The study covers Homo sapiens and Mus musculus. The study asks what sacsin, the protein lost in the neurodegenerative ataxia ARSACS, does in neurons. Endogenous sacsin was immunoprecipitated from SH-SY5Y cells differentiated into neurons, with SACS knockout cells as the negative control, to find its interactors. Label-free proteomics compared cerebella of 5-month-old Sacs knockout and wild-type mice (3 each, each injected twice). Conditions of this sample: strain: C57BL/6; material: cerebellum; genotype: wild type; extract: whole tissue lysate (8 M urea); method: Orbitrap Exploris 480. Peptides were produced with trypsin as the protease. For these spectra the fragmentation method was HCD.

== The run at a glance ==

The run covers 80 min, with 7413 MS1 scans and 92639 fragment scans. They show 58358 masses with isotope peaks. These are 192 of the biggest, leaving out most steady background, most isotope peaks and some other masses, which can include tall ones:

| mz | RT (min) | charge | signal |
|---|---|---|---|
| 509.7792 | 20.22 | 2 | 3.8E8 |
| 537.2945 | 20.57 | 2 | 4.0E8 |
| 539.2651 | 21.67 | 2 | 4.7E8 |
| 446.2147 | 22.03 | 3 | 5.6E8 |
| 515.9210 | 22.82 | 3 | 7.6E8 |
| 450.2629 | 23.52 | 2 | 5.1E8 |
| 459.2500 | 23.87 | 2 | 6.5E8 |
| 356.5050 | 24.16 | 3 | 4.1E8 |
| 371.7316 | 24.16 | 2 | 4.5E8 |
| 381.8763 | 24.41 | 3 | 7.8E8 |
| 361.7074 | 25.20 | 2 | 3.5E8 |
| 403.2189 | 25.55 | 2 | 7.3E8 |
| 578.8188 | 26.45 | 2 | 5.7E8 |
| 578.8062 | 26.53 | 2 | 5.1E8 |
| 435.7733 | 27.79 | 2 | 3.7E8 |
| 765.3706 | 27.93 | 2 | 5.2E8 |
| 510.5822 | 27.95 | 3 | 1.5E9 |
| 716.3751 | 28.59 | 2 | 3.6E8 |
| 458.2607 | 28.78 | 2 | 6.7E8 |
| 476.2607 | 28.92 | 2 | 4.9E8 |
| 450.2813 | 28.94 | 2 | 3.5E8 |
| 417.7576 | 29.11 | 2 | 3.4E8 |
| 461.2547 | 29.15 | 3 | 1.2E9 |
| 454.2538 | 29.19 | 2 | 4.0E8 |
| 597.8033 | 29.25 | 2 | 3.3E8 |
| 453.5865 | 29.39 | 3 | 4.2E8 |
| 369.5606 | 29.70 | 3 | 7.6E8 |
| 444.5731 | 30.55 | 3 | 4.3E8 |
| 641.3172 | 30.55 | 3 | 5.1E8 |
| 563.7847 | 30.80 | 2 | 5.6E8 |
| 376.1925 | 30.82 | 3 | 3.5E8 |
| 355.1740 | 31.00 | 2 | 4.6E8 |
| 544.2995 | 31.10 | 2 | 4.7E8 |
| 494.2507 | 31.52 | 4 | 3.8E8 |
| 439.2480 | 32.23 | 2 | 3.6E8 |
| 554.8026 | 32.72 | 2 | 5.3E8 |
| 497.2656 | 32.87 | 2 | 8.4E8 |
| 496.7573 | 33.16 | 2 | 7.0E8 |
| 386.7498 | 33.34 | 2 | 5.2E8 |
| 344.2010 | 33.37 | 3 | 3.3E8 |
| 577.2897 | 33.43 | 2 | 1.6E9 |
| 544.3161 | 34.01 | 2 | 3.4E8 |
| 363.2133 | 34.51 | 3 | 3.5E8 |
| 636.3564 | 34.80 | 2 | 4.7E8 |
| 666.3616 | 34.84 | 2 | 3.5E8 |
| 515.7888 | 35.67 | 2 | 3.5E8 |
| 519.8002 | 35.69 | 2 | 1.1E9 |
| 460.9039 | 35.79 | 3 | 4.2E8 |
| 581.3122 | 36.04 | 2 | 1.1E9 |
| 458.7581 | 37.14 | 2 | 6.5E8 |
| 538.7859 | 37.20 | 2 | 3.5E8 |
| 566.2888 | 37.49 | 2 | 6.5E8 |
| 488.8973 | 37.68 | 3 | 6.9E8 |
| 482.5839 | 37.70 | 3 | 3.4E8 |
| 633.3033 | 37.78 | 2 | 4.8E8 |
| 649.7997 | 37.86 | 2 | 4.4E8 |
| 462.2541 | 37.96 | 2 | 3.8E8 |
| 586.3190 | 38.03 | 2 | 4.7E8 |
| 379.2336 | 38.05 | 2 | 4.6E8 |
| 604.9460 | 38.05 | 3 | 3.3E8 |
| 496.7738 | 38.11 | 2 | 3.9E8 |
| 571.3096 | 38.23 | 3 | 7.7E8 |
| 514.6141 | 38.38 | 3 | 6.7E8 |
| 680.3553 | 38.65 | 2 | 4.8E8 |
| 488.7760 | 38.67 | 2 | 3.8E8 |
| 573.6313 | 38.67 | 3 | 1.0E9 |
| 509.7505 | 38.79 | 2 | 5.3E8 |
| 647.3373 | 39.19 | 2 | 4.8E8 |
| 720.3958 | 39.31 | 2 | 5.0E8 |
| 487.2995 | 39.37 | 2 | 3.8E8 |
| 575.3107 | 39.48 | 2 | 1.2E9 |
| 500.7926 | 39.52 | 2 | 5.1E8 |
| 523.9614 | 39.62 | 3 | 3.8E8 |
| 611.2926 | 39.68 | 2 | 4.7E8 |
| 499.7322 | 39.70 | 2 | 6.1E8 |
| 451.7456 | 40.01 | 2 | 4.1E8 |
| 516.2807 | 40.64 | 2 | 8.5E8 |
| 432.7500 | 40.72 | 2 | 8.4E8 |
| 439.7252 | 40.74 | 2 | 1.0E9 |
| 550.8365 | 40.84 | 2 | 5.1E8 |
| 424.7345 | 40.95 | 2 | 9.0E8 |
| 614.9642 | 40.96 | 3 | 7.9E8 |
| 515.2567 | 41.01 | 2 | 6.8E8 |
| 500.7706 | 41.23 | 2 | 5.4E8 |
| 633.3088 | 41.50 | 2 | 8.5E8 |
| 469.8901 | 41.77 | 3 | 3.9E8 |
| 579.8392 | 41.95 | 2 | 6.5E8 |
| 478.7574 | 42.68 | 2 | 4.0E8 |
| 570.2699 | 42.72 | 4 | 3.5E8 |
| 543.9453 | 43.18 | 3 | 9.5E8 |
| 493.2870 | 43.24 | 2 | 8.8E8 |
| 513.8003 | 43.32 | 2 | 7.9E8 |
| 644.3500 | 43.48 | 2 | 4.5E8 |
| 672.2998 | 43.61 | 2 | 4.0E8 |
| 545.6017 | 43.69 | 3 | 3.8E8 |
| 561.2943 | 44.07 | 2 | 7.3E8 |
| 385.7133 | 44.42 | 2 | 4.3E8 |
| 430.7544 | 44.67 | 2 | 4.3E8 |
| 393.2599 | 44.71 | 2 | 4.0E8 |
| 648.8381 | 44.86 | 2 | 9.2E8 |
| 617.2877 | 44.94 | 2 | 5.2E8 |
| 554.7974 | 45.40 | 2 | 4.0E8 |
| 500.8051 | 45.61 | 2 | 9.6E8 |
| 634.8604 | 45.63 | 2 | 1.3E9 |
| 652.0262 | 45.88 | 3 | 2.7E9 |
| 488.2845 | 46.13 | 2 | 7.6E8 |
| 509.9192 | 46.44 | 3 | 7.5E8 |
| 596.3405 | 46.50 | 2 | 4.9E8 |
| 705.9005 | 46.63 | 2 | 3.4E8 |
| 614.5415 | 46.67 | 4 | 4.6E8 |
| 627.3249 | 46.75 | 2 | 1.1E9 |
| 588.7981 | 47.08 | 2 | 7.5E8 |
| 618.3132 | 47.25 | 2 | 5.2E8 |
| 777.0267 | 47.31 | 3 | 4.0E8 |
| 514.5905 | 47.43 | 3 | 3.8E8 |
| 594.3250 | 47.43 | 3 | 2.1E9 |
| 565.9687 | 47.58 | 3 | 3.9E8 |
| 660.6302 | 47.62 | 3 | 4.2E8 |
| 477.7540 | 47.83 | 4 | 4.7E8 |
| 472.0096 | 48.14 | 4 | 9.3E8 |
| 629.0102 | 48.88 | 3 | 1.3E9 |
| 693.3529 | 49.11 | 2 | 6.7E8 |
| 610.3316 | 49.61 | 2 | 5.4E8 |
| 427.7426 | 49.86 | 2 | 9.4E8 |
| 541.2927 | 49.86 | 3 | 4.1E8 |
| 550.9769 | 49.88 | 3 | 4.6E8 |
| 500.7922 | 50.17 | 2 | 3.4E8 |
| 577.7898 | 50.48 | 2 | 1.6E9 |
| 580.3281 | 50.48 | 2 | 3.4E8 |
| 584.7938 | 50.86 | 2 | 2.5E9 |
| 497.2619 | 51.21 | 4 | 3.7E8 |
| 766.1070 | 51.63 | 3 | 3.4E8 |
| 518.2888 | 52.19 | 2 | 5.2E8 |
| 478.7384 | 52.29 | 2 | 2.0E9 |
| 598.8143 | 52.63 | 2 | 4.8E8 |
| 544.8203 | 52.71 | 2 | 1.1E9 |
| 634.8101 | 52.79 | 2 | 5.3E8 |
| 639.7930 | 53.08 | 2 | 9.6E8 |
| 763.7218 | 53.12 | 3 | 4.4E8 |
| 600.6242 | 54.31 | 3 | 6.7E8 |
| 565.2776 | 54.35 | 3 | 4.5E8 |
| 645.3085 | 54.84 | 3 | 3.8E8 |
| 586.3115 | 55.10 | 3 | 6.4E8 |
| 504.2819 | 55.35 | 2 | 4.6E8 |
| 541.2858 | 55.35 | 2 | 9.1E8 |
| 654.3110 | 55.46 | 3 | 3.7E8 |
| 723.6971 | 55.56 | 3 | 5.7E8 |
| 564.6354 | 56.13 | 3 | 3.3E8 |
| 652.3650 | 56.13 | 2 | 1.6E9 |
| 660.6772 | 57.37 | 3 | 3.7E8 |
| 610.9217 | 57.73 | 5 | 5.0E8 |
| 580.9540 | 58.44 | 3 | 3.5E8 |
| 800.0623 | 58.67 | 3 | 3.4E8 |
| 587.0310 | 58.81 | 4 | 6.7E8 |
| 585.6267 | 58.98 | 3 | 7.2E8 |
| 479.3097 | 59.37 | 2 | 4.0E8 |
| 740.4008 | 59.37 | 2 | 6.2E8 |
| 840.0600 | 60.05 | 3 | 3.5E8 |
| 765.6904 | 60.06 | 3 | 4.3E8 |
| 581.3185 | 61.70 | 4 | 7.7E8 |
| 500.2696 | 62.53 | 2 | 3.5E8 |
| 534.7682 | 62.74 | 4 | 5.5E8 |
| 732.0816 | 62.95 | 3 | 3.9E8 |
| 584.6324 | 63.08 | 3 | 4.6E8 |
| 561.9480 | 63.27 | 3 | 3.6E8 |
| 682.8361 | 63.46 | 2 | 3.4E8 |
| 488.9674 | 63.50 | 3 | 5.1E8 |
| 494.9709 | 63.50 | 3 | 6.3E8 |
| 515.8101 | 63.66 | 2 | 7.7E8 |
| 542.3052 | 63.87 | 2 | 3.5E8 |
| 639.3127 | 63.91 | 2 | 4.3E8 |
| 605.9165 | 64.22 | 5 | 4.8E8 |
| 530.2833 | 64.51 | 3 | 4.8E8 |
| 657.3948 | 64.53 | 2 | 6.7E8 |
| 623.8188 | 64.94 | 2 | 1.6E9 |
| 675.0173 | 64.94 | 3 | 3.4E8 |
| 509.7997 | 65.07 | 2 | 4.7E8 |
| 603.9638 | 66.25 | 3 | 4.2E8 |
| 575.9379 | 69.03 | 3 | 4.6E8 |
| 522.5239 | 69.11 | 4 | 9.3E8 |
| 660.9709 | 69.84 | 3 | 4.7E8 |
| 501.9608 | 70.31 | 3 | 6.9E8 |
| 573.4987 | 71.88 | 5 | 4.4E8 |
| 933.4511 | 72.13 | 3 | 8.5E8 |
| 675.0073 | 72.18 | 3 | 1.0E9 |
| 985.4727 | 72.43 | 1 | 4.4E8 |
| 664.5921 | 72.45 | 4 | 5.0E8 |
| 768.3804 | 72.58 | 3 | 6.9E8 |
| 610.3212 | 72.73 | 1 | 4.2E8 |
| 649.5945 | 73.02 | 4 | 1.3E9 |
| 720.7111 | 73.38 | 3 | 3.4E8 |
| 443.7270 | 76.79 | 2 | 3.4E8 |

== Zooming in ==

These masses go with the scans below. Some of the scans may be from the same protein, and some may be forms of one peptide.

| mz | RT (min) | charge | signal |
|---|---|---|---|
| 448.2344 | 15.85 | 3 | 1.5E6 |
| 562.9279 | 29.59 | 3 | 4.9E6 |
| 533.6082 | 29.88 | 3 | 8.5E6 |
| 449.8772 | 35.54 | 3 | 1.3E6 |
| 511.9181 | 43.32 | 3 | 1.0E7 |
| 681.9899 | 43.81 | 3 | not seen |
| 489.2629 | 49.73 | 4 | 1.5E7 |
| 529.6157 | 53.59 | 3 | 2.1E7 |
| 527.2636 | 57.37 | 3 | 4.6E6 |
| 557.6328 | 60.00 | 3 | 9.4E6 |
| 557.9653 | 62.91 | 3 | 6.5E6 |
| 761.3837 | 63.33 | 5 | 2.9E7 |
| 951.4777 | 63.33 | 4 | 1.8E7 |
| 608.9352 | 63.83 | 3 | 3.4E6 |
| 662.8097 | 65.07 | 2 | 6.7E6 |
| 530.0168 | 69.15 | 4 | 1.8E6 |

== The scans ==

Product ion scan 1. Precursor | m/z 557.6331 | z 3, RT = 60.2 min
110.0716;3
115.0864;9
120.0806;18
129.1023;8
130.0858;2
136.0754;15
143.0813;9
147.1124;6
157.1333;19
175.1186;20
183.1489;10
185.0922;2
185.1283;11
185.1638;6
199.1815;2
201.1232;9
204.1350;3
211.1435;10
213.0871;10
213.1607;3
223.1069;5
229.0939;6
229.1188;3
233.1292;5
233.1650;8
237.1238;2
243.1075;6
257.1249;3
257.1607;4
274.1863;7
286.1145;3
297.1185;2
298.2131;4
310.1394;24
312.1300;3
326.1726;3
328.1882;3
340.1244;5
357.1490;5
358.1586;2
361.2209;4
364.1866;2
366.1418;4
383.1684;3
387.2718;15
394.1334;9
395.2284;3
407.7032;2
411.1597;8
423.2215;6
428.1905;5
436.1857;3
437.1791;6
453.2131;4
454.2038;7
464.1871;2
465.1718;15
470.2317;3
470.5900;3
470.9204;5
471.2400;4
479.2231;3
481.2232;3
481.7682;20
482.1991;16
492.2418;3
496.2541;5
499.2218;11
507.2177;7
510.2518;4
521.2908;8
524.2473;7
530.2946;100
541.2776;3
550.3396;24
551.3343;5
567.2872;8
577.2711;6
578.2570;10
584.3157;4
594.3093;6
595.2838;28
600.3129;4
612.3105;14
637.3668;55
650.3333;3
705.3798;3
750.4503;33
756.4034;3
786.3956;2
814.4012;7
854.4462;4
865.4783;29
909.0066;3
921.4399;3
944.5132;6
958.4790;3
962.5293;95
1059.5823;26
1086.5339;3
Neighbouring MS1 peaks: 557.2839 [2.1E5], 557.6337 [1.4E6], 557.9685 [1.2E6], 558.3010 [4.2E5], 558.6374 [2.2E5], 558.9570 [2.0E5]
Peak annotations: 175.1186 y_1; 274.1863 y_2; 387.2718 y_3; 550.3396 y_4; 637.3668 y_5; 750.4503 y_6; 865.4783 y_7; 962.5293 y_8; 481.7682 y_8 2+; 1059.5823 y_9; 530.2946 y_9 2+; 143.0813 b_2; 257.1249 b_3; 428.1905 b_5; 499.2218 b_6; 612.3105 b_7; 921.4399 b_10; 257.1607 y_2-NH3; 944.5132 y_8-H2O; 521.2908 y_9-H2O 2+; 756.4034 y_14-NH3 2+; 411.1597 b_5-NH3; 482.1991 b_6-NH3; 595.2838 b_7-NH3; 115.0864 a_2; 584.3157 a_7; 157.1333 AL-CO internal; 183.1489 LP-CO internal; 185.0922 PD-CO internal; 185.1283 AL internal; 185.1638 IV-CO internal; 201.1232 LS internal; 211.1435 LP internal; 213.0871 PD internal; 213.1607 IV internal; 229.0939 NN internal; 229.1188 DL internal; 243.1075 NGA internal; 286.1145 NNG internal; 310.1394 PPD internal; 326.1726 PDL internal; 357.1490 ANNG internal; 364.1866 LSY internal; 423.2215 LPPD internal; 510.2518 PPDLS internal; 136.0754 imm. Y
Plausible peptides:
- AANNGALPPDLSYIVR [0.99]
Protein: Cytochrome c1, heme protein, mitochondrial (Cyc1, Q9D0M3)

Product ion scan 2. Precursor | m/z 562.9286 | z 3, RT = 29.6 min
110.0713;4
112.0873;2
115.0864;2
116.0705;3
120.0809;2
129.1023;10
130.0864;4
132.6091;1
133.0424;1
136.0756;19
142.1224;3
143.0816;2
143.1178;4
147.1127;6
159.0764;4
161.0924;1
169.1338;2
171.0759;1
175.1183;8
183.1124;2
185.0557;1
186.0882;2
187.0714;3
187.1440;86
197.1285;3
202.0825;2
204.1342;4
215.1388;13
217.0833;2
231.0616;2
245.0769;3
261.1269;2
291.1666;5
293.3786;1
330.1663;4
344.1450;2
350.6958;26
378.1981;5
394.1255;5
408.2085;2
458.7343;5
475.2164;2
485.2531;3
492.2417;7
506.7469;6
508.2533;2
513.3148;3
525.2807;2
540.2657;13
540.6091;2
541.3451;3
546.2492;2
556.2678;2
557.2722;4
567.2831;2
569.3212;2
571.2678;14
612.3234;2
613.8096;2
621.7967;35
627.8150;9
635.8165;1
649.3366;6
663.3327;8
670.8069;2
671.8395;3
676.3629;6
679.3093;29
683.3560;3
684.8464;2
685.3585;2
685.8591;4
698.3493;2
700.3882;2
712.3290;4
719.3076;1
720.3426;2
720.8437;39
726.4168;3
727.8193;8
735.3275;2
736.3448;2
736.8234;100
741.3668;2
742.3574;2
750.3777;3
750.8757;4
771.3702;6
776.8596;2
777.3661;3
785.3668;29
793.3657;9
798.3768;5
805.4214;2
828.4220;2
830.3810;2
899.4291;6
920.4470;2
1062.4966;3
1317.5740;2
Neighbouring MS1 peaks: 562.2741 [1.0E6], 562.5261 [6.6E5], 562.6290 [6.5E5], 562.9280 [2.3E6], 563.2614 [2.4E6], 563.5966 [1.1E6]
Peak annotations: 175.1183 y_1; 700.3882 y_6; 350.6958 y_6 2+; 408.2085 y_7 2+; 458.7343 y_8 2+; 540.2657 y_9 2+; 621.7967 y_10 2+; 679.3093 y_11 2+; 736.8234 y_12 2+; 793.3657 y_13 2+; 215.1388 b_2; 330.1663 b_3; 612.3234 y_5-NH3; 683.3560 y_6-NH3; 899.4291 y_8-NH3; 1062.4966 y_9-NH3; 727.8193 y_12-H2O 2+; 197.1285 b_2-H2O; 187.1440 a_2; 159.0764 AS internal; 187.0714 DA internal; 217.0833 TD internal; 231.0616 DD internal; 344.1450 LDD internal; 394.1255 DDY internal; 112.0873 imm. R-NH3; 136.0756 imm. Y
Plausible peptides:
- TLDDYYTDASPNRR [0.99]
Protein: Phospholipase ABHD3 (Abhd3, Q91ZH7)

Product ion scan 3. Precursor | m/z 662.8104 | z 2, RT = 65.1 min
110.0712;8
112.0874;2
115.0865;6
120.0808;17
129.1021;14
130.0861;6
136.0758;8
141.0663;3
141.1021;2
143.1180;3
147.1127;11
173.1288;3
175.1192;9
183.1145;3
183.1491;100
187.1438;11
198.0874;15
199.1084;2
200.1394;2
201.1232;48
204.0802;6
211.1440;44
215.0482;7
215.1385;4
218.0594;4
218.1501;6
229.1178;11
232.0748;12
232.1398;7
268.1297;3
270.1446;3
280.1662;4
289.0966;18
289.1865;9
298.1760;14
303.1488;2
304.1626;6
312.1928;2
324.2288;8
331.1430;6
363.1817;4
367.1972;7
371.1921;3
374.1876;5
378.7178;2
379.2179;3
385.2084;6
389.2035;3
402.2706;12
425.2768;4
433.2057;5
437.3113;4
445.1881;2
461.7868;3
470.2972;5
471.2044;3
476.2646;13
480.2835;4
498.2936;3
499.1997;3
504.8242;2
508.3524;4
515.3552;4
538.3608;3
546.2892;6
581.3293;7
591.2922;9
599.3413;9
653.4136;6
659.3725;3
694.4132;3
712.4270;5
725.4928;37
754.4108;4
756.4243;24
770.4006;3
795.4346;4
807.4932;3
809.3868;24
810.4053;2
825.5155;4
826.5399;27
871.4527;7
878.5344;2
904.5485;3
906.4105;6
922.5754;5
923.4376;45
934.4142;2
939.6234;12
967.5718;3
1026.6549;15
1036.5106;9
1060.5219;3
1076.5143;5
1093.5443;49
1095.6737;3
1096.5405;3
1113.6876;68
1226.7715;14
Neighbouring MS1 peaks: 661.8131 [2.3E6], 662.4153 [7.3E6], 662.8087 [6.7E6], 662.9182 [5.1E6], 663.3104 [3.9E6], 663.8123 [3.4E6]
Peak annotations: 175.1192 y_1; 232.1398 y_2; 363.1817 y_3; 476.2646 y_4; 591.2922 y_5; 923.4376 y_8; 1093.5443 y_10; 232.0748 b_2; 289.0966 b_3; 906.4105 y_8-NH3; 1076.5143 y_10-NH3; 499.1997 b_5-NH3; 204.0802 a_2; 331.1430 C(cam)GL internal; 445.1881 C(cam)GLN internal; 112.0874 imm. R-NH3; 120.0808 imm. F
Plausible peptides:
- AC(cam)GLNFADLMGR [0.99]
Protein: Synaptic vesicle membrane protein VAT-1 homolog (Vat1, Q62465)

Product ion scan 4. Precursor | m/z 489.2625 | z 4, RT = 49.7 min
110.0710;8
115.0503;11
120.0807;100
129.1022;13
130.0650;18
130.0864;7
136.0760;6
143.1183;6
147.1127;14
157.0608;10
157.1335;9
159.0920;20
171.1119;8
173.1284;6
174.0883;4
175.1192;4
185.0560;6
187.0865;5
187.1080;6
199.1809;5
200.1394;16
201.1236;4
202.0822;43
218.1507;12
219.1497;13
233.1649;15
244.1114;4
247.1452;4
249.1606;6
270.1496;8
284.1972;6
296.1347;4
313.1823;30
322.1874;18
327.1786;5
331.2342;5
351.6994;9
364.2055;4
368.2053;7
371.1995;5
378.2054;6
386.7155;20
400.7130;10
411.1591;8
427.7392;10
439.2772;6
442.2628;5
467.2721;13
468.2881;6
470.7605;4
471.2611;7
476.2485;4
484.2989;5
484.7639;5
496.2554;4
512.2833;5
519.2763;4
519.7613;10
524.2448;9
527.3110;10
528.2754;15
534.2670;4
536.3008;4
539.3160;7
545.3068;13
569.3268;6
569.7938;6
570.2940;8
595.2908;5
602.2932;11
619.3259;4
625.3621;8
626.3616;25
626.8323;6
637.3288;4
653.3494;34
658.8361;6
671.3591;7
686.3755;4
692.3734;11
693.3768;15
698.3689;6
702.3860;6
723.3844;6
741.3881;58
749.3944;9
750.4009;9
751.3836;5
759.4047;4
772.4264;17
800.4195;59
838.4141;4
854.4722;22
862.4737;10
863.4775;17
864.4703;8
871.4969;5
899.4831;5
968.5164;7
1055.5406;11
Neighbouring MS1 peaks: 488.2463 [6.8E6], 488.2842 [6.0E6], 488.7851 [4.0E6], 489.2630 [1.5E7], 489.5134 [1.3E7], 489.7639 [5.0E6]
Peak annotations: 147.1127 y_1; 218.1507 y_2; 331.2342 y_3; 468.2881 y_4; 626.3616 y_6; 741.3881 y_7; 371.1995 y_7 2+; 854.4722 y_8; 427.7392 y_8 2+; 968.5164 y_9; 484.7639 y_9 2+; 1055.5406 y_10; 528.2754 y_10 2+; 115.0503 b_2; 368.2053 b_4; 467.2721 b_5; 653.3494 b_6; 327.1786 b_6 2+; 800.4195 b_7; 400.7130 b_7 2+; 899.4831 b_8; 129.1022 y_1-H2O; 130.0864 y_1-NH3; 200.1394 y_2-H2O; 201.1236 y_2-NH3; 723.3844 y_7-H2O; 476.2485 y_9-NH3 2+; 519.2763 y_10-H2O 2+; 519.7613 y_10-NH3 2+; 439.2772 a_5; 772.4264 a_7; 871.4969 a_8; 174.0883 SN-CO internal; 187.1080 VS internal; 202.0822 SN internal; 219.1497 FV-CO internal; 247.1452 FV internal; 296.1347 GTH internal; 322.1874 HIA internal; 411.1591 DGTH internal; 686.3755 PRVWF internal; 110.0710 imm. H; 120.0807 imm. F; 159.0920 imm. W
Plausible peptides:
- GGPRVWFVSNIDGTHIAK [0.99]
Protein: Glucose-6-phosphate isomerase (Gpi, P06745)

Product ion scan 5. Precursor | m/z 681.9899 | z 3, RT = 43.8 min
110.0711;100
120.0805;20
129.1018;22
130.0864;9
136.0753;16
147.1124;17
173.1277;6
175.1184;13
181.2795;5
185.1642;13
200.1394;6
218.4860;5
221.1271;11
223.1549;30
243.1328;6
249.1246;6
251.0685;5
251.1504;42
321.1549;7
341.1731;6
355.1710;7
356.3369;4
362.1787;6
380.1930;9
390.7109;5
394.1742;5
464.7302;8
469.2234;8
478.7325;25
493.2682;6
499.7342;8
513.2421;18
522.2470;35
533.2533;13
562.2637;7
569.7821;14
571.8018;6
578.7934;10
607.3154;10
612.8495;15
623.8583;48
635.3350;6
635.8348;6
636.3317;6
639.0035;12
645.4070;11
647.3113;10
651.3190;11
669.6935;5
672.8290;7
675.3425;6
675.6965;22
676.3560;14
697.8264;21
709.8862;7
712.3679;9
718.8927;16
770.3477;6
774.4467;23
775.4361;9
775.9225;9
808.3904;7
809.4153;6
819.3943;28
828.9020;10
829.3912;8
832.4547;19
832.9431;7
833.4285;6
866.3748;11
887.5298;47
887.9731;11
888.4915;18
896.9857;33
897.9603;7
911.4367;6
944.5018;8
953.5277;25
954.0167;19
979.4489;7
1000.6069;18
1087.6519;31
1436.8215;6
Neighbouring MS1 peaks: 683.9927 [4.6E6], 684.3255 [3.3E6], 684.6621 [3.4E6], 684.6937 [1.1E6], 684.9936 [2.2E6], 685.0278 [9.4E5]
Peak annotations: 147.1124 y_1; 866.3748 y_7; 979.4489 y_8; 562.2637 b_4; 355.1710 b_5 2+; 808.3904 b_6; 469.2234 b_7 2+; 533.2533 b_8 2+; 647.3113 b_10 2+; 770.3477 b_12 2+; 129.1018 y_1-H2O; 130.0864 y_1-NH3; 110.0711 imm. H; 120.0805 imm. F
Plausible peptides:
- HRHMFVEQIDMDQVMK [0.99]
Protein: Phospholipase ABHD3 (Abhd3, Q91ZH7)

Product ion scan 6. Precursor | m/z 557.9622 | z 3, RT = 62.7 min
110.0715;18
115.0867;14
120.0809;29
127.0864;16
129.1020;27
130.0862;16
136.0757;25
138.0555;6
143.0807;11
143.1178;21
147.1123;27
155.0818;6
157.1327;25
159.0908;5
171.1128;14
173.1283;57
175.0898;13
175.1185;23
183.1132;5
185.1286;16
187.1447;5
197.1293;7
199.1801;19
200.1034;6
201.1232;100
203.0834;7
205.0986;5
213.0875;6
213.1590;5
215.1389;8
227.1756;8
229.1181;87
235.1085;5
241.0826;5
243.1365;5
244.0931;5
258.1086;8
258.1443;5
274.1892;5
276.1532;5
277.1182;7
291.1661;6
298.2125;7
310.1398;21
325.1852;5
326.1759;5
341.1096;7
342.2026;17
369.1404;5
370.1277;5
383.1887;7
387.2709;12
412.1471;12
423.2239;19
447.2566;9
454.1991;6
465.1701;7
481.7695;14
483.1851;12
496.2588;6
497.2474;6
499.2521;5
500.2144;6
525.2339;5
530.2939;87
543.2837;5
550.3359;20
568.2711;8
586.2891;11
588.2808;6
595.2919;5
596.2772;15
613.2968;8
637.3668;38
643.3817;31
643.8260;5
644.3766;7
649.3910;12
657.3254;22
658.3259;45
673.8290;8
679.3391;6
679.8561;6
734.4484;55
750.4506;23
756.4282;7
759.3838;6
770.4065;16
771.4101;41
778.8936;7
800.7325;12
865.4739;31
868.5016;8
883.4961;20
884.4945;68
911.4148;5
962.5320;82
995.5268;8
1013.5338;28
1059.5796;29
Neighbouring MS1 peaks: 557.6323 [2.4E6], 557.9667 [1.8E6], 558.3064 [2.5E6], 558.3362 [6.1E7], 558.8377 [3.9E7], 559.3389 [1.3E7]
Compared with scan 1, this peptide measures about 0.99 Da heavier. The peaks in common include scan 1's y_4, y_5, y_6, y_7, y_8, y_8 2+, y_9 and y_9 2+. Moved by the same mass: scan 1's b_3 to 258.1086, b_6 to 500.2144, b_7 to 613.2968.
Peak annotations: 175.1185 y_1; 274.1892 y_2; 387.2709 y_3; 550.3359 y_4; 637.3668 y_5; 750.4506 y_6; 865.4739 y_7; 962.5320 y_8; 481.7695 y_8 2+; 1059.5796 y_9; 530.2939 y_9 2+; 143.0807 b_2; 258.1086 b_3; 500.2144 b_6; 613.2968 b_7; 241.0826 b_3-NH3; 412.1471 b_5-NH3; 483.1851 b_6-NH3; 595.2919 b_7-H2O; 596.2772 b_7-NH3; 115.0867 a_2; 310.1398 PPD internal; 423.2239 LPPD internal; 136.0757 imm. Y
Plausible peptides:
- AAN(deam)NGALPPDLSYIVR [0.75]
- AANN(deam)GALPPDLSYIVR [0.20]
Too few site-determining ions to place the modification firmly.
Protein: Cytochrome c1, heme protein, mitochondrial (Cyc1, Q9D0M3)

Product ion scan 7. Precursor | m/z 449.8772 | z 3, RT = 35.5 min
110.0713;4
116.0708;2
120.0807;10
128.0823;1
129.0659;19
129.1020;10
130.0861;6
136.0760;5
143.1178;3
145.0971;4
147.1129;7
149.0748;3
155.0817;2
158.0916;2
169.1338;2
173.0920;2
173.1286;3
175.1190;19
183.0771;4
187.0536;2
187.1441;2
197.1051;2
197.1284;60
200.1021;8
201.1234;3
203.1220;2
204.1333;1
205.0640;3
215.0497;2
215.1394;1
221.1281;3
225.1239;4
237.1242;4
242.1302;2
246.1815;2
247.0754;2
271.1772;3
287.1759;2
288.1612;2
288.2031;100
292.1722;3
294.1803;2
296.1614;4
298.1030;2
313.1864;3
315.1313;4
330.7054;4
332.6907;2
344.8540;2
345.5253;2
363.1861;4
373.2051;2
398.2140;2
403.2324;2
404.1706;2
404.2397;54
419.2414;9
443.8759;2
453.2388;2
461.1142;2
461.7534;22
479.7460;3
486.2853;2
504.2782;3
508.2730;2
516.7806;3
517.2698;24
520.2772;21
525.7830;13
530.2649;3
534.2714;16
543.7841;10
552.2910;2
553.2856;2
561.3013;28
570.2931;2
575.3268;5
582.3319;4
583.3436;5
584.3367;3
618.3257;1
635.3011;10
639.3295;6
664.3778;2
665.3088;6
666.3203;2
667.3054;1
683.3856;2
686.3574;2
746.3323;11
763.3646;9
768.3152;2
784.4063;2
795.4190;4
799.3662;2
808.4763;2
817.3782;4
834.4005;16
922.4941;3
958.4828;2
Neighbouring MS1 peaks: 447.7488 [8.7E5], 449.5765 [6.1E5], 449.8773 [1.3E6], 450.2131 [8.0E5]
Peak annotations: 147.1129 y_1; 294.1803 y_2; 197.1284 y_3 2+; 664.3778 y_5; 332.6907 y_5 2+; 795.4190 y_6; 398.2140 y_6 2+; 958.4828 y_7; 479.7460 y_7 2+; 530.2649 y_8 2+; 129.1020 y_1-H2O; 130.0861 y_1-NH3; 443.8759 p-H2O 3+; 120.0807 imm. F; 136.0760 imm. Y
Plausible peptides:
- QC(cam)TYMDRVFK [0.99]
Protein: Phospholipase ABHD3 (Abhd3, Q91ZH7)

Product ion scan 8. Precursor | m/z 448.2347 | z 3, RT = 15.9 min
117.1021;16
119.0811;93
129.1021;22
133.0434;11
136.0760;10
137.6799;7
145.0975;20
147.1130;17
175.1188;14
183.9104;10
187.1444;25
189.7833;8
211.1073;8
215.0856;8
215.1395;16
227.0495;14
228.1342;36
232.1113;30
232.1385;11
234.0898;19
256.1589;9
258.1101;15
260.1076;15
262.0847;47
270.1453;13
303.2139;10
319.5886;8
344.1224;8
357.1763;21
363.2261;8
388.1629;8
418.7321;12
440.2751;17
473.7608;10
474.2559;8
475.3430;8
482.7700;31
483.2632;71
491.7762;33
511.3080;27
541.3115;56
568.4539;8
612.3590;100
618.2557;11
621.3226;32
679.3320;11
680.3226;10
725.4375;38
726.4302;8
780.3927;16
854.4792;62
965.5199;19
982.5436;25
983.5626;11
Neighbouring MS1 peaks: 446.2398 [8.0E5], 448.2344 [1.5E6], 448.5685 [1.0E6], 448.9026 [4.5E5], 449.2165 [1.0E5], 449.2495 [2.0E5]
Peak annotations: 147.1130 y_1; 303.2139 y_2; 440.2751 y_3; 511.3080 y_4; 256.1589 y_4 2+; 612.3590 y_5; 725.4375 y_6; 363.2261 y_6 2+; 854.4792 y_7; 982.5436 y_8; 491.7762 y_8 2+; 541.3115 y_9 2+; 621.3226 y_10 2+; 262.0847 b_2; 618.2557 b_5; 129.1021 y_1-H2O; 418.7321 y_7-H2O 2+; 965.5199 y_8-NH3; 482.7700 y_8-H2O 2+; 483.2632 y_8-NH3 2+; 234.0898 a_2; 187.1444 IT-CO internal; 215.1395 IT internal; 228.1342 VQ internal; 232.1113 C(cam)V-CO internal; 258.1101 QE internal; 260.1076 C(cam)V internal; 357.1763 VQE internal; 388.1629 C(cam)VQ internal; 133.0434 imm. C(cam)
Plausible peptides:
- TC(cam)VQEITAHRK [0.99]
Protein: Striatin-3 (Strn3, Q9ERG2) (or a close relative)

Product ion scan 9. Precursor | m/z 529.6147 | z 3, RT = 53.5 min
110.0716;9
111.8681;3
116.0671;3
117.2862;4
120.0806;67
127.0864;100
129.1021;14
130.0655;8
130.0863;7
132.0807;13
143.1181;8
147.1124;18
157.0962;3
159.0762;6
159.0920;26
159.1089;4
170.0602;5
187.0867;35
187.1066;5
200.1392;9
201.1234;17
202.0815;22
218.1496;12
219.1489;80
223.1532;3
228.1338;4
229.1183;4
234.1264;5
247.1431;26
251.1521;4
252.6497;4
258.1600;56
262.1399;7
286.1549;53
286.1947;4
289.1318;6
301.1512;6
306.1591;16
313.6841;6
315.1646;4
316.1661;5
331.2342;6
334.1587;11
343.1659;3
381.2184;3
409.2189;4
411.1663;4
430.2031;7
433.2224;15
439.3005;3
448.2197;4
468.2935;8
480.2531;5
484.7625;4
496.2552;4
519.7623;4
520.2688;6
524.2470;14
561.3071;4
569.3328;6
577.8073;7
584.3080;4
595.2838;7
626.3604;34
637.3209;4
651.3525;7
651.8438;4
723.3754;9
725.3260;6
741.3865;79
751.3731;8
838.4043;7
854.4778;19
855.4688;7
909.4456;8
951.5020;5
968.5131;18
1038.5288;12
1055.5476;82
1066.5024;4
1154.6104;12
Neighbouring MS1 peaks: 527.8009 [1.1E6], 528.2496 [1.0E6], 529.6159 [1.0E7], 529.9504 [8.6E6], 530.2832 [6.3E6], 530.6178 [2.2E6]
Against scan 4, the neutral mass is about 367.20 Da lighter. Shared peaks include scan 4's y_3, y_4, y_6, y_7, y_8, y_9, y_9 2+ and y_10. Shifted by that mass: that scan's b_6 to 286.1549 (b_2 here), b_7 to 433.2224 (b_3 here).
Peak annotations: 147.1124 y_1; 218.1496 y_2; 331.2342 y_3; 468.2935 y_4; 569.3328 y_5; 626.3604 y_6; 313.6841 y_6 2+; 741.3865 y_7; 854.4778 y_8; 968.5131 y_9; 484.7625 y_9 2+; 1055.5476 y_10; 1154.6104 y_11; 577.8073 y_11 2+; 651.3525 y_12 2+; 286.1549 b_2; 433.2224 b_3; 129.1021 y_1-H2O; 130.0863 y_1-NH3; 200.1392 y_2-H2O; 201.1234 y_2-NH3; 723.3754 y_7-H2O; 1038.5288 y_10-NH3; 519.7623 y_10-NH3 2+; 258.1600 a_2; 159.0762 GT internal; 187.1066 VS internal; 202.0815 SN internal; 219.1489 FV-CO internal; 223.1532 HI-CO internal; 228.1338 NI internal; 229.1183 ID internal; 247.1431 FV internal; 251.1521 HI internal; 301.1512 VSN internal; 315.1646 SNI internal; 409.2189 GTHI internal; 448.2197 FVSN internal; 110.0716 imm. H; 120.0806 imm. F; 159.0920 imm. W
Plausible peptides:
- VWFVSNIDGTHIAK [0.99]
Protein: Glucose-6-phosphate isomerase (Gpi, P06745)

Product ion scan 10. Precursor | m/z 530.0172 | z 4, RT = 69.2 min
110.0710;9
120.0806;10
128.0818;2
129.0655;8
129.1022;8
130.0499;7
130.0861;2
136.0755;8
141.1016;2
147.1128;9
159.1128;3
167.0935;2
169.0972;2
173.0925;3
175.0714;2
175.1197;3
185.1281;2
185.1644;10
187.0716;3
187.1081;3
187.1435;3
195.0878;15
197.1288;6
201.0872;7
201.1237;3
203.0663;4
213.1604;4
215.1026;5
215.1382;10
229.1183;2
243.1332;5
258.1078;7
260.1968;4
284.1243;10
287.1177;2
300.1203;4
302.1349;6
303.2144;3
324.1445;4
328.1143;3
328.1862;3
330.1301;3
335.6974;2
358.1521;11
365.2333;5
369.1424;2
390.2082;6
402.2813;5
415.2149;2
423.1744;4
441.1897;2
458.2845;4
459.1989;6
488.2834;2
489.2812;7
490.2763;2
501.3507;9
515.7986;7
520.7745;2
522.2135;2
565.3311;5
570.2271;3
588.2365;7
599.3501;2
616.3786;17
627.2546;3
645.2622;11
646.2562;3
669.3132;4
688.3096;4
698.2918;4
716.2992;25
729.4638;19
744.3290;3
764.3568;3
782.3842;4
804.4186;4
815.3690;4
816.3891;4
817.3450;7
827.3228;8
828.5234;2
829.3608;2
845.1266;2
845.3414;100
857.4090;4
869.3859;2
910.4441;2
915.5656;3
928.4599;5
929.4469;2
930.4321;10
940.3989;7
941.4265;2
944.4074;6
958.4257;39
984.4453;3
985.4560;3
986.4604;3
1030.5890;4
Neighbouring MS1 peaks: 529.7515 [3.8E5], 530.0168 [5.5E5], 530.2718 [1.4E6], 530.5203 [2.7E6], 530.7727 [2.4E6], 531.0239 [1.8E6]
Peak annotations: 147.1128 y_1; 260.1968 y_2; 187.1435 y_3 2+; 616.3786 y_5; 729.4638 y_6; 365.2333 y_6 2+; 828.5234 y_7; 488.2834 y_8 2+; 243.1332 b_2; 129.1022 y_1-H2O; 130.0861 y_1-NH3; 599.3501 y_5-NH3; 928.4599 y_15-NH3 2+; 215.1382 a_2; 120.0806 imm. F; 136.0755 imm. Y
Plausible peptides:
- LEDDFDEYIM(ox)VIENIIK at M+2 [0.75]
Protein: Complement C3 (C3, Q2UVX4, Bos taurus), a common contaminant, if the peptide is right

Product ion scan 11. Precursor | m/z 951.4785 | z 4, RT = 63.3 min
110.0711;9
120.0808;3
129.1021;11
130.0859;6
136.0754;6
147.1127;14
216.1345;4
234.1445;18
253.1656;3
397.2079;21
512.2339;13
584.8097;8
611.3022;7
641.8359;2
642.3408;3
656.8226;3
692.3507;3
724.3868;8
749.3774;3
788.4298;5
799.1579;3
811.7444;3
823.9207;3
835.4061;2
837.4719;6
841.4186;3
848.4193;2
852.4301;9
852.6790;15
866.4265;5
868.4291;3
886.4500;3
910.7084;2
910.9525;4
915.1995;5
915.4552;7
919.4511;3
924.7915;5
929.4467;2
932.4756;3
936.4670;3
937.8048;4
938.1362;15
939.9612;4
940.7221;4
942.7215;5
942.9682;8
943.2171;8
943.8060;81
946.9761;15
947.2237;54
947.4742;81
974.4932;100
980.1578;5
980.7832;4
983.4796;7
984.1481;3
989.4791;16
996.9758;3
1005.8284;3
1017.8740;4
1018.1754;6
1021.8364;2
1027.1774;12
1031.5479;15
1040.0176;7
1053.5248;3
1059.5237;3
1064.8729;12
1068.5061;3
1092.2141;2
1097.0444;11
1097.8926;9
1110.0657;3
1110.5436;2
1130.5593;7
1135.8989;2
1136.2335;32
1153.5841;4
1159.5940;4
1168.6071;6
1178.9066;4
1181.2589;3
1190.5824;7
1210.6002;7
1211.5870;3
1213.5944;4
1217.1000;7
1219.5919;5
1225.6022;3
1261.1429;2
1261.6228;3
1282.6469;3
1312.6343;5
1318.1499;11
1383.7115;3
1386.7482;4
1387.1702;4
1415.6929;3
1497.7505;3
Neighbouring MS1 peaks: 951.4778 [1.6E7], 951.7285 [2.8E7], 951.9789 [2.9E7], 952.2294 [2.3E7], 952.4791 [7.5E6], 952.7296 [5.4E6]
Peak annotations: 147.1127 y_1; 234.1445 y_2; 397.2079 y_3; 512.2339 y_4; 611.3022 y_5; 724.3868 y_6; 837.4719 y_7; 1031.5479 y_9; 1168.6071 y_10; 584.8097 y_10 2+; 1282.6469 y_11; 641.8359 y_11 2+; 1383.7115 y_12; 692.3507 y_12 2+; 1497.7505 y_13; 749.3774 y_13 2+; 642.3408 y_17 3+; 868.4291 y_22 3+; 1005.8284 y_26 3+; 788.4298 b_6; 974.4932 b_8; 866.4265 b_14 2+; 939.9612 b_15 2+; 983.4796 b_16 2+; 1040.0176 b_17 2+; 1097.0444 b_18 2+; 1153.5841 b_19 2+; 1210.6002 b_20 2+; 1261.1429 b_21 2+; 1318.1499 b_22 2+; 924.7915 b_23 3+; 943.8060 b_24 3+; 989.4791 b_25 3+; 1027.1774 b_26 3+; 1064.8729 b_27 3+; 1097.8926 b_28 3+; 1136.2335 b_29 3+; 1190.5824 b_30 3+; 1219.5919 b_31 3+; 129.1021 y_1-H2O; 130.0859 y_1-NH3; 216.1345 y_2-H2O; 253.1656 b_2-NH3; 1053.5248 b_9-H2O; 946.9761 p-H2O 4+; 947.2237 p-NH3 4+; 110.0711 imm. H; 120.0808 imm. F; 136.0754 imm. Y; 947.4742 p-NH3 4+ isotope
Plausible peptides:
- LRELFEADPERFNNFSLNLNTNHGHILVDYSK [0.99]
Protein: Glucose-6-phosphate isomerase (Gpi, P06745)

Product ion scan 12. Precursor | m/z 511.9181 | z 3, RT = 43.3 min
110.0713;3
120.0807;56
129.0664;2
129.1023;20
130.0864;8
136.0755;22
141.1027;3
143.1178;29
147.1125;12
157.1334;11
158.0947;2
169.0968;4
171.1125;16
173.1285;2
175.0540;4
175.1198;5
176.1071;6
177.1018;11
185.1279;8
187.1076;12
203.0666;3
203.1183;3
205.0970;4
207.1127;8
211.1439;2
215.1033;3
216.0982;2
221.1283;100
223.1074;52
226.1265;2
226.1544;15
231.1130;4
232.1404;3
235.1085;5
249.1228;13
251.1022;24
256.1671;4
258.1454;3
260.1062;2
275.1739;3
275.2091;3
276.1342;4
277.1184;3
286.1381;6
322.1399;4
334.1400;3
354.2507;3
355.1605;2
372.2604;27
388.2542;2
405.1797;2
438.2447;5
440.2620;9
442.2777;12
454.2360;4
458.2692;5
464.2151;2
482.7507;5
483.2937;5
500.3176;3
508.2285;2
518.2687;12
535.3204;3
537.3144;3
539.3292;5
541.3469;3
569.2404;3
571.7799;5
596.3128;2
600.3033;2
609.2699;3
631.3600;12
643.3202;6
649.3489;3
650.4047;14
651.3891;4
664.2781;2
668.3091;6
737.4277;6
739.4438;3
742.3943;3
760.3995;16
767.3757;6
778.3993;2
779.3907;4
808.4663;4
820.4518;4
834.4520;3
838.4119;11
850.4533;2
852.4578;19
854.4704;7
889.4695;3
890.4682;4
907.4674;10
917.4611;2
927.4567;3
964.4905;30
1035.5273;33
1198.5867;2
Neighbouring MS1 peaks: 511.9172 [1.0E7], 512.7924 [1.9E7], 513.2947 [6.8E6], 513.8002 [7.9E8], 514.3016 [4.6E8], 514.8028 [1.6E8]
Peak annotations: 147.1125 y_1; 275.2091 y_2; 372.2604 y_3; 500.3176 y_4; 631.3600 y_5; 760.3995 y_6; 907.4674 y_7; 454.2360 y_7 2+; 964.4905 y_8; 482.7507 y_8 2+; 1035.5273 y_9; 518.2687 y_9 2+; 1198.5867 y_10; 643.3202 y_11 2+; 249.1228 b_2; 129.1023 y_1-H2O; 130.0864 y_1-NH3; 354.2507 y_3-H2O; 483.2937 y_4-NH3; 742.3943 y_6-H2O; 889.4695 y_7-H2O; 231.1130 b_2-H2O; 609.2699 b_6-H2O; 221.1283 a_2; 767.3757 p 2+; 129.0664 AG internal; 177.1018 GF-CO internal; 205.0970 GF internal; 207.1127 FS-CO internal; 223.1074 SY-CO internal; 226.1544 PK internal; 235.1085 FS internal; 251.1022 SY internal; 260.1062 MQ internal; 276.1342 AGF internal; 277.1184 FE internal; 322.1399 SYA internal; 334.1400 GFE internal; 120.0807 imm. F; 136.0755 imm. Y
Plausible peptides:
- TFSYAGFEMQPKK [0.99]
Protein: T-complex protein 1 subunit eta (Cct7, P80313)

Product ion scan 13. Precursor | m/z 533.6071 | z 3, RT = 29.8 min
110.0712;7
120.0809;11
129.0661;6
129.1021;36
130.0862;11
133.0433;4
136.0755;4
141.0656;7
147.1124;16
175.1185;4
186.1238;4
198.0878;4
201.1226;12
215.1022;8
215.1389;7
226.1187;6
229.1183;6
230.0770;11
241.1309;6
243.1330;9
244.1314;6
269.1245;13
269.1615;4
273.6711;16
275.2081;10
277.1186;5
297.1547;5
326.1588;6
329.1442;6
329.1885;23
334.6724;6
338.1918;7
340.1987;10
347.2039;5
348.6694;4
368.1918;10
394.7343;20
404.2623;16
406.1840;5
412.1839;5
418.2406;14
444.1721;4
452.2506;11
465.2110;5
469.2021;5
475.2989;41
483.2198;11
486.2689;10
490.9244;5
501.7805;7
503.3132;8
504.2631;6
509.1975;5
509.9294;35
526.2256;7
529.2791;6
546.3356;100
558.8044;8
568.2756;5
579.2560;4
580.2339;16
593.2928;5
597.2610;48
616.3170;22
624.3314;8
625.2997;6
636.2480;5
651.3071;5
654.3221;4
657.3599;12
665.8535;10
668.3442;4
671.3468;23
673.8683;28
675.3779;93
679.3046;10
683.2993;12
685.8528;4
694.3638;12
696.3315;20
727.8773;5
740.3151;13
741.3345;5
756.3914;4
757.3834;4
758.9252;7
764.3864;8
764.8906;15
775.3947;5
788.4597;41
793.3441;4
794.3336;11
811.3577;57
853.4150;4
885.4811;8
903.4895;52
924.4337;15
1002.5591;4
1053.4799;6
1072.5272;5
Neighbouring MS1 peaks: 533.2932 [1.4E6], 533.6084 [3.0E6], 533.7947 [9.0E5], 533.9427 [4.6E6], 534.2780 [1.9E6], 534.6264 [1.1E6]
Peak annotations: 147.1124 y_1; 404.2623 y_3; 475.2989 y_4; 546.3356 y_5; 273.6711 y_5 2+; 675.3779 y_6; 338.1918 y_6 2+; 788.4597 y_7; 394.7343 y_7 2+; 903.4895 y_8; 452.2506 y_8 2+; 1002.5591 y_9; 501.7805 y_9 2+; 558.8044 y_10 2+; 616.3170 y_11 2+; 665.8535 y_12 2+; 694.3638 y_13 2+; 490.9244 y_14 3+; 764.3864 y_15 2+; 509.9294 y_15 3+; 129.0661 b_2; 269.1245 b_4; 368.1918 b_5; 483.2198 b_6; 597.2610 b_7; 696.3315 b_8; 811.3577 b_9; 924.4337 b_10; 1053.4799 b_11; 129.1021 y_1-H2O; 130.0862 y_1-NH3; 657.3599 y_6-H2O; 329.1885 y_6-H2O 2+; 885.4811 y_8-H2O; 685.8528 y_13-NH3 2+; 465.2110 b_6-H2O; 579.2560 b_7-H2O; 580.2339 b_7-NH3; 679.3046 b_8-NH3; 793.3441 b_9-H2O; 794.3336 b_9-NH3; 241.1309 a_4; 340.1987 a_5; 141.0656 GT(-h2o) internal; 198.0878 GT(-h2o)G internal; 201.1226 DL-CO internal; 215.1022 VD internal; 215.1389 LE-CO internal; 226.1187 AAT-H2O internal; 229.1183 DL internal; 230.0770 DN internal; 243.1330 LE internal; 244.1314 AAT internal; 297.1547 GT(-h2o)GV internal; 329.1442 VDN internal; 444.1721 DNVD internal; 764.8906 y_15 2+ isotope
Plausible peptides:
- AGT(-h2o)GVDNVDLEAATRK [0.90]
Protein: D-3-phosphoglycerate dehydrogenase (Phgdh, Q61753)

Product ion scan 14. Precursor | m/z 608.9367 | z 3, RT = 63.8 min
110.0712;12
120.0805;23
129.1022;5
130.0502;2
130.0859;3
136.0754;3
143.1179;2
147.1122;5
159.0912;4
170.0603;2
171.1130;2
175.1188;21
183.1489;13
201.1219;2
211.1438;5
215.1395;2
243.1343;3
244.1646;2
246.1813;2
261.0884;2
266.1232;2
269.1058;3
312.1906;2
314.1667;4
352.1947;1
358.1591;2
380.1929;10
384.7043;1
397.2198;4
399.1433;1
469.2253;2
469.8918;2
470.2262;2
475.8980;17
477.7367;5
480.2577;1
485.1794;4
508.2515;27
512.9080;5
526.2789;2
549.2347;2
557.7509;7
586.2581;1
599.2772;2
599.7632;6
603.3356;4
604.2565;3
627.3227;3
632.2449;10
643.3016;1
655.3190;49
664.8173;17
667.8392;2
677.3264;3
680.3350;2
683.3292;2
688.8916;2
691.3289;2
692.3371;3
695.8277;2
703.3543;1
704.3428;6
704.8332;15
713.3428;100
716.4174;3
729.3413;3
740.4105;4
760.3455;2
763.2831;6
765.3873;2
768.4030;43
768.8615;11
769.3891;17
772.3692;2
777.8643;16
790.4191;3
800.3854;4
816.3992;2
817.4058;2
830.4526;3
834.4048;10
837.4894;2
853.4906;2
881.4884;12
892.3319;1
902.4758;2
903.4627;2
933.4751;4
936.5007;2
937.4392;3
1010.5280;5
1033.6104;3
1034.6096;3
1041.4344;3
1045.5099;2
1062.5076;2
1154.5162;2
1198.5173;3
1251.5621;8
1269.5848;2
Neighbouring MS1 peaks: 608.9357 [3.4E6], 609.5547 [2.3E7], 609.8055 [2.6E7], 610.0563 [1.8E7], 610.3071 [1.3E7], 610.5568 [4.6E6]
Peak annotations: 147.1122 y_1; 246.1813 y_2; 603.3356 y_5; 716.4174 y_6; 830.4526 y_7; 933.4751 y_8; 1062.5076 y_9; 269.1058 b_2; 485.1794 b_4; 632.2449 b_5; 763.2831 b_6; 892.3319 b_7; 129.1022 y_1-H2O; 130.0859 y_1-NH3; 604.2565 a_5; 110.0712 imm. H; 120.0805 imm. F
Plausible peptides:
- HMSEFMECNLDELVK [0.90]
Protein: Proteasome subunit alpha type-1 (Psma1, Q9R1P4)

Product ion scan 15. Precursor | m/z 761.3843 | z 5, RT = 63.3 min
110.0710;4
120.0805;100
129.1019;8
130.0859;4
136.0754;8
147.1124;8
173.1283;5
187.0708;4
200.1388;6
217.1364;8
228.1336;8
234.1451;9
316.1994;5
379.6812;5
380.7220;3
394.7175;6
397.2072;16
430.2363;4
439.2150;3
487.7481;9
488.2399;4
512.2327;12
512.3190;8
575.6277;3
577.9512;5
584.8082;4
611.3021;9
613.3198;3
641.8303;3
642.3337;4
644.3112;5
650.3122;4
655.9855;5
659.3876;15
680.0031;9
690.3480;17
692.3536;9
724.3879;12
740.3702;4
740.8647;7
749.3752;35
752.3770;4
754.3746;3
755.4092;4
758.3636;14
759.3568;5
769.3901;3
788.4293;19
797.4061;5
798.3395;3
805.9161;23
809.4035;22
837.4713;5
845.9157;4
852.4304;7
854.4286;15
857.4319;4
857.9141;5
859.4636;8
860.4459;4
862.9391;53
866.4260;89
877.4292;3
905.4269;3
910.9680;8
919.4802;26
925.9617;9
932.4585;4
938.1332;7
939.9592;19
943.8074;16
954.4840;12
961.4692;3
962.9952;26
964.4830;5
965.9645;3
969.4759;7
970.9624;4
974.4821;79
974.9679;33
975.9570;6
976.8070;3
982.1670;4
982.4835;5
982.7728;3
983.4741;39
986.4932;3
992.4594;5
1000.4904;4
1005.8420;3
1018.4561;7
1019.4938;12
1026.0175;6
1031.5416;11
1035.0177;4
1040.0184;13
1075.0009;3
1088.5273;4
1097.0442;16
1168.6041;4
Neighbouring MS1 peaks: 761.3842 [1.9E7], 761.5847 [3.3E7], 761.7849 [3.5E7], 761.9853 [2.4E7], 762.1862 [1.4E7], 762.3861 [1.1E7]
Same neutral mass as scan 11, at another charge and at about the same time. The peaks in common include that scan's y_7, y_9, y_10, y_10 2+, y_11 2+, y_12 2+, y_13 2+ and y_17 3+.
Peak annotations: 147.1124 y_1; 234.1451 y_2; 397.2072 y_3; 512.2327 y_4; 611.3021 y_5; 724.3879 y_6; 837.4713 y_7; 1031.5416 y_9; 1168.6041 y_10; 584.8082 y_10 2+; 641.8303 y_11 2+; 692.3536 y_12 2+; 749.3752 y_13 2+; 805.9161 y_14 2+; 862.9391 y_15 2+; 575.6277 y_15 3+; 919.4802 y_16 2+; 613.3198 y_16 3+; 962.9952 y_17 2+; 642.3337 y_17 3+; 512.3190 b_4; 659.3876 b_5; 788.4293 b_6; 394.7175 b_6 2+; 859.4636 b_7; 430.2363 b_7 2+; 487.7481 b_8 2+; 752.3770 b_12 2+; 809.4035 b_13 2+; 866.4260 b_14 2+; 577.9512 b_14 3+; 939.9592 b_15 2+; 983.4741 b_16 2+; 655.9855 b_16 3+; 1040.0184 b_17 2+; 1097.0442 b_18 2+; 769.3901 b_19 3+; 129.1019 y_1-H2O; 130.0859 y_1-NH3; 740.3702 y_13-H2O 2+; 740.8647 y_13-NH3 2+; 797.4061 y_14-NH3 2+; 854.4286 y_15-NH3 2+; 910.9680 y_16-NH3 2+; 954.4840 y_17-NH3 2+; 857.9141 b_14-NH3 2+; 974.9679 b_16-NH3 2+; 1088.5273 b_18-NH3 2+; 187.0708 AD internal; 200.1388 LN-CO internal; 228.1336 LN internal; 644.3112 PERFN internal; 110.0710 imm. H; 120.0805 imm. F; 136.0754 imm. Y
Plausible peptides:
- LRELFEADPERFNNFSLNLNTNHGHILVDYSK [0.99]
Protein: Glucose-6-phosphate isomerase (Gpi, P06745)

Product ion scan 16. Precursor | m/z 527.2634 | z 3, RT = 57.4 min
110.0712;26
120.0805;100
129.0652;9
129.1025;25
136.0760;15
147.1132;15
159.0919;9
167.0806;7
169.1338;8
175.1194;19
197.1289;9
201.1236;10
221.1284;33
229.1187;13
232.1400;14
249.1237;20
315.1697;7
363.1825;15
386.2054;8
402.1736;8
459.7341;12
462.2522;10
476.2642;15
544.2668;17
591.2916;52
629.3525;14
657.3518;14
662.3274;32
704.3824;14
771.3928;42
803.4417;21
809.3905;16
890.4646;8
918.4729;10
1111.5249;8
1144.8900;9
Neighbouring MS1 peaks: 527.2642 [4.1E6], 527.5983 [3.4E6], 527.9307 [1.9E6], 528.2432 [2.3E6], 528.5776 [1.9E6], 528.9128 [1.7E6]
Relative to scan 3, the neutral mass is about 255.16 Da heavier. The peaks in common include that scan's y_1, y_2, y_3, y_4 and y_5. Shifted by that mass: that scan's b_3 to 544.2668 (b_5 here).
Peak annotations: 175.1194 y_1; 232.1400 y_2; 363.1825 y_3; 476.2642 y_4; 591.2916 y_5; 662.3274 y_6; 809.3905 y_7; 544.2668 b_5; 657.3518 b_6; 771.3928 b_7; 386.2054 b_7 2+; 918.4729 b_8; 459.7341 b_8 2+; 120.0805 b_2-NH3 2+; 629.3525 a_6; 890.4646 a_8; 201.1236 DL-CO internal; 229.1187 DL internal
Plausible peptides:
- VRAC(cam)GLNFADLMGR [0.99]
Protein: Synaptic vesicle membrane protein VAT-1 homolog (Vat1, Q62465)

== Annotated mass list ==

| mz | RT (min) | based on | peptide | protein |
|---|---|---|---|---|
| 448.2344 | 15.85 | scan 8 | TC(cam)VQEITAHRK | Strn3 (or a close relative) |
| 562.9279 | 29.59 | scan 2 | TLDDYYTDASPNRR | Abhd3 |
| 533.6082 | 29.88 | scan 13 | AGT(-h2o)GVDNVDLEAATRK | Phgdh |
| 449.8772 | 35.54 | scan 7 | QC(cam)TYMDRVFK | Abhd3 |
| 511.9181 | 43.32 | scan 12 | TFSYAGFEMQPKK | Cct7 |
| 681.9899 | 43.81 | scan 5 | HRHMFVEQIDMDQVMK | Abhd3 |
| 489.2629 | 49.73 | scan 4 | GGPRVWFVSNIDGTHIAK | Gpi |
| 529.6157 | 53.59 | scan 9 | VWFVSNIDGTHIAK | Gpi |
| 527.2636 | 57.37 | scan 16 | VRAC(cam)GLNFADLMGR | Vat1 |
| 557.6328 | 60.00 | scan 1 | AANNGALPPDLSYIVR | Cyc1 |
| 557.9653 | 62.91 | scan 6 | AAN(deam)NGALPPDLSYIVR (site uncertain) | Cyc1 |
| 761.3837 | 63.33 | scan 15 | LRELFEADPERFNNFSLNLNTNHGHILVDYSK | Gpi |
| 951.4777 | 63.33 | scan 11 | LRELFEADPERFNNFSLNLNTNHGHILVDYSK | Gpi |
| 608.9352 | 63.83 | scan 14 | HMSEFMECNLDELVK | Psma1 |
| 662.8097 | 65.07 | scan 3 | AC(cam)GLNFADLMGR | Vat1 |
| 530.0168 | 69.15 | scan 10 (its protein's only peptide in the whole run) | LEDDFDEYIM(ox)VIENIIK at M+2 (uncertain) | C3 of Bos taurus, a contaminant, if the peptide is right (rests on one peptide) |

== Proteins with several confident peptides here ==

- Scans 2, 5 and 7: 3 peptides of Phospholipase ABHD3 (Abhd3, Q91ZH7). These scans cover residues 282-297, 317-330 and 386-395 of its 411 residues.
- Scans 3 and 16: 2 peptides of Synaptic vesicle membrane protein VAT-1 homolog (Vat1, Q62465). These scans cover residues 96-109 of its 406 residues.
- Scans 4, 9, 11 and 15: 3 peptides of Glucose-6-phosphate isomerase (Gpi, P06745). These scans cover residues 26-57 and 177-194 of its 558 residues.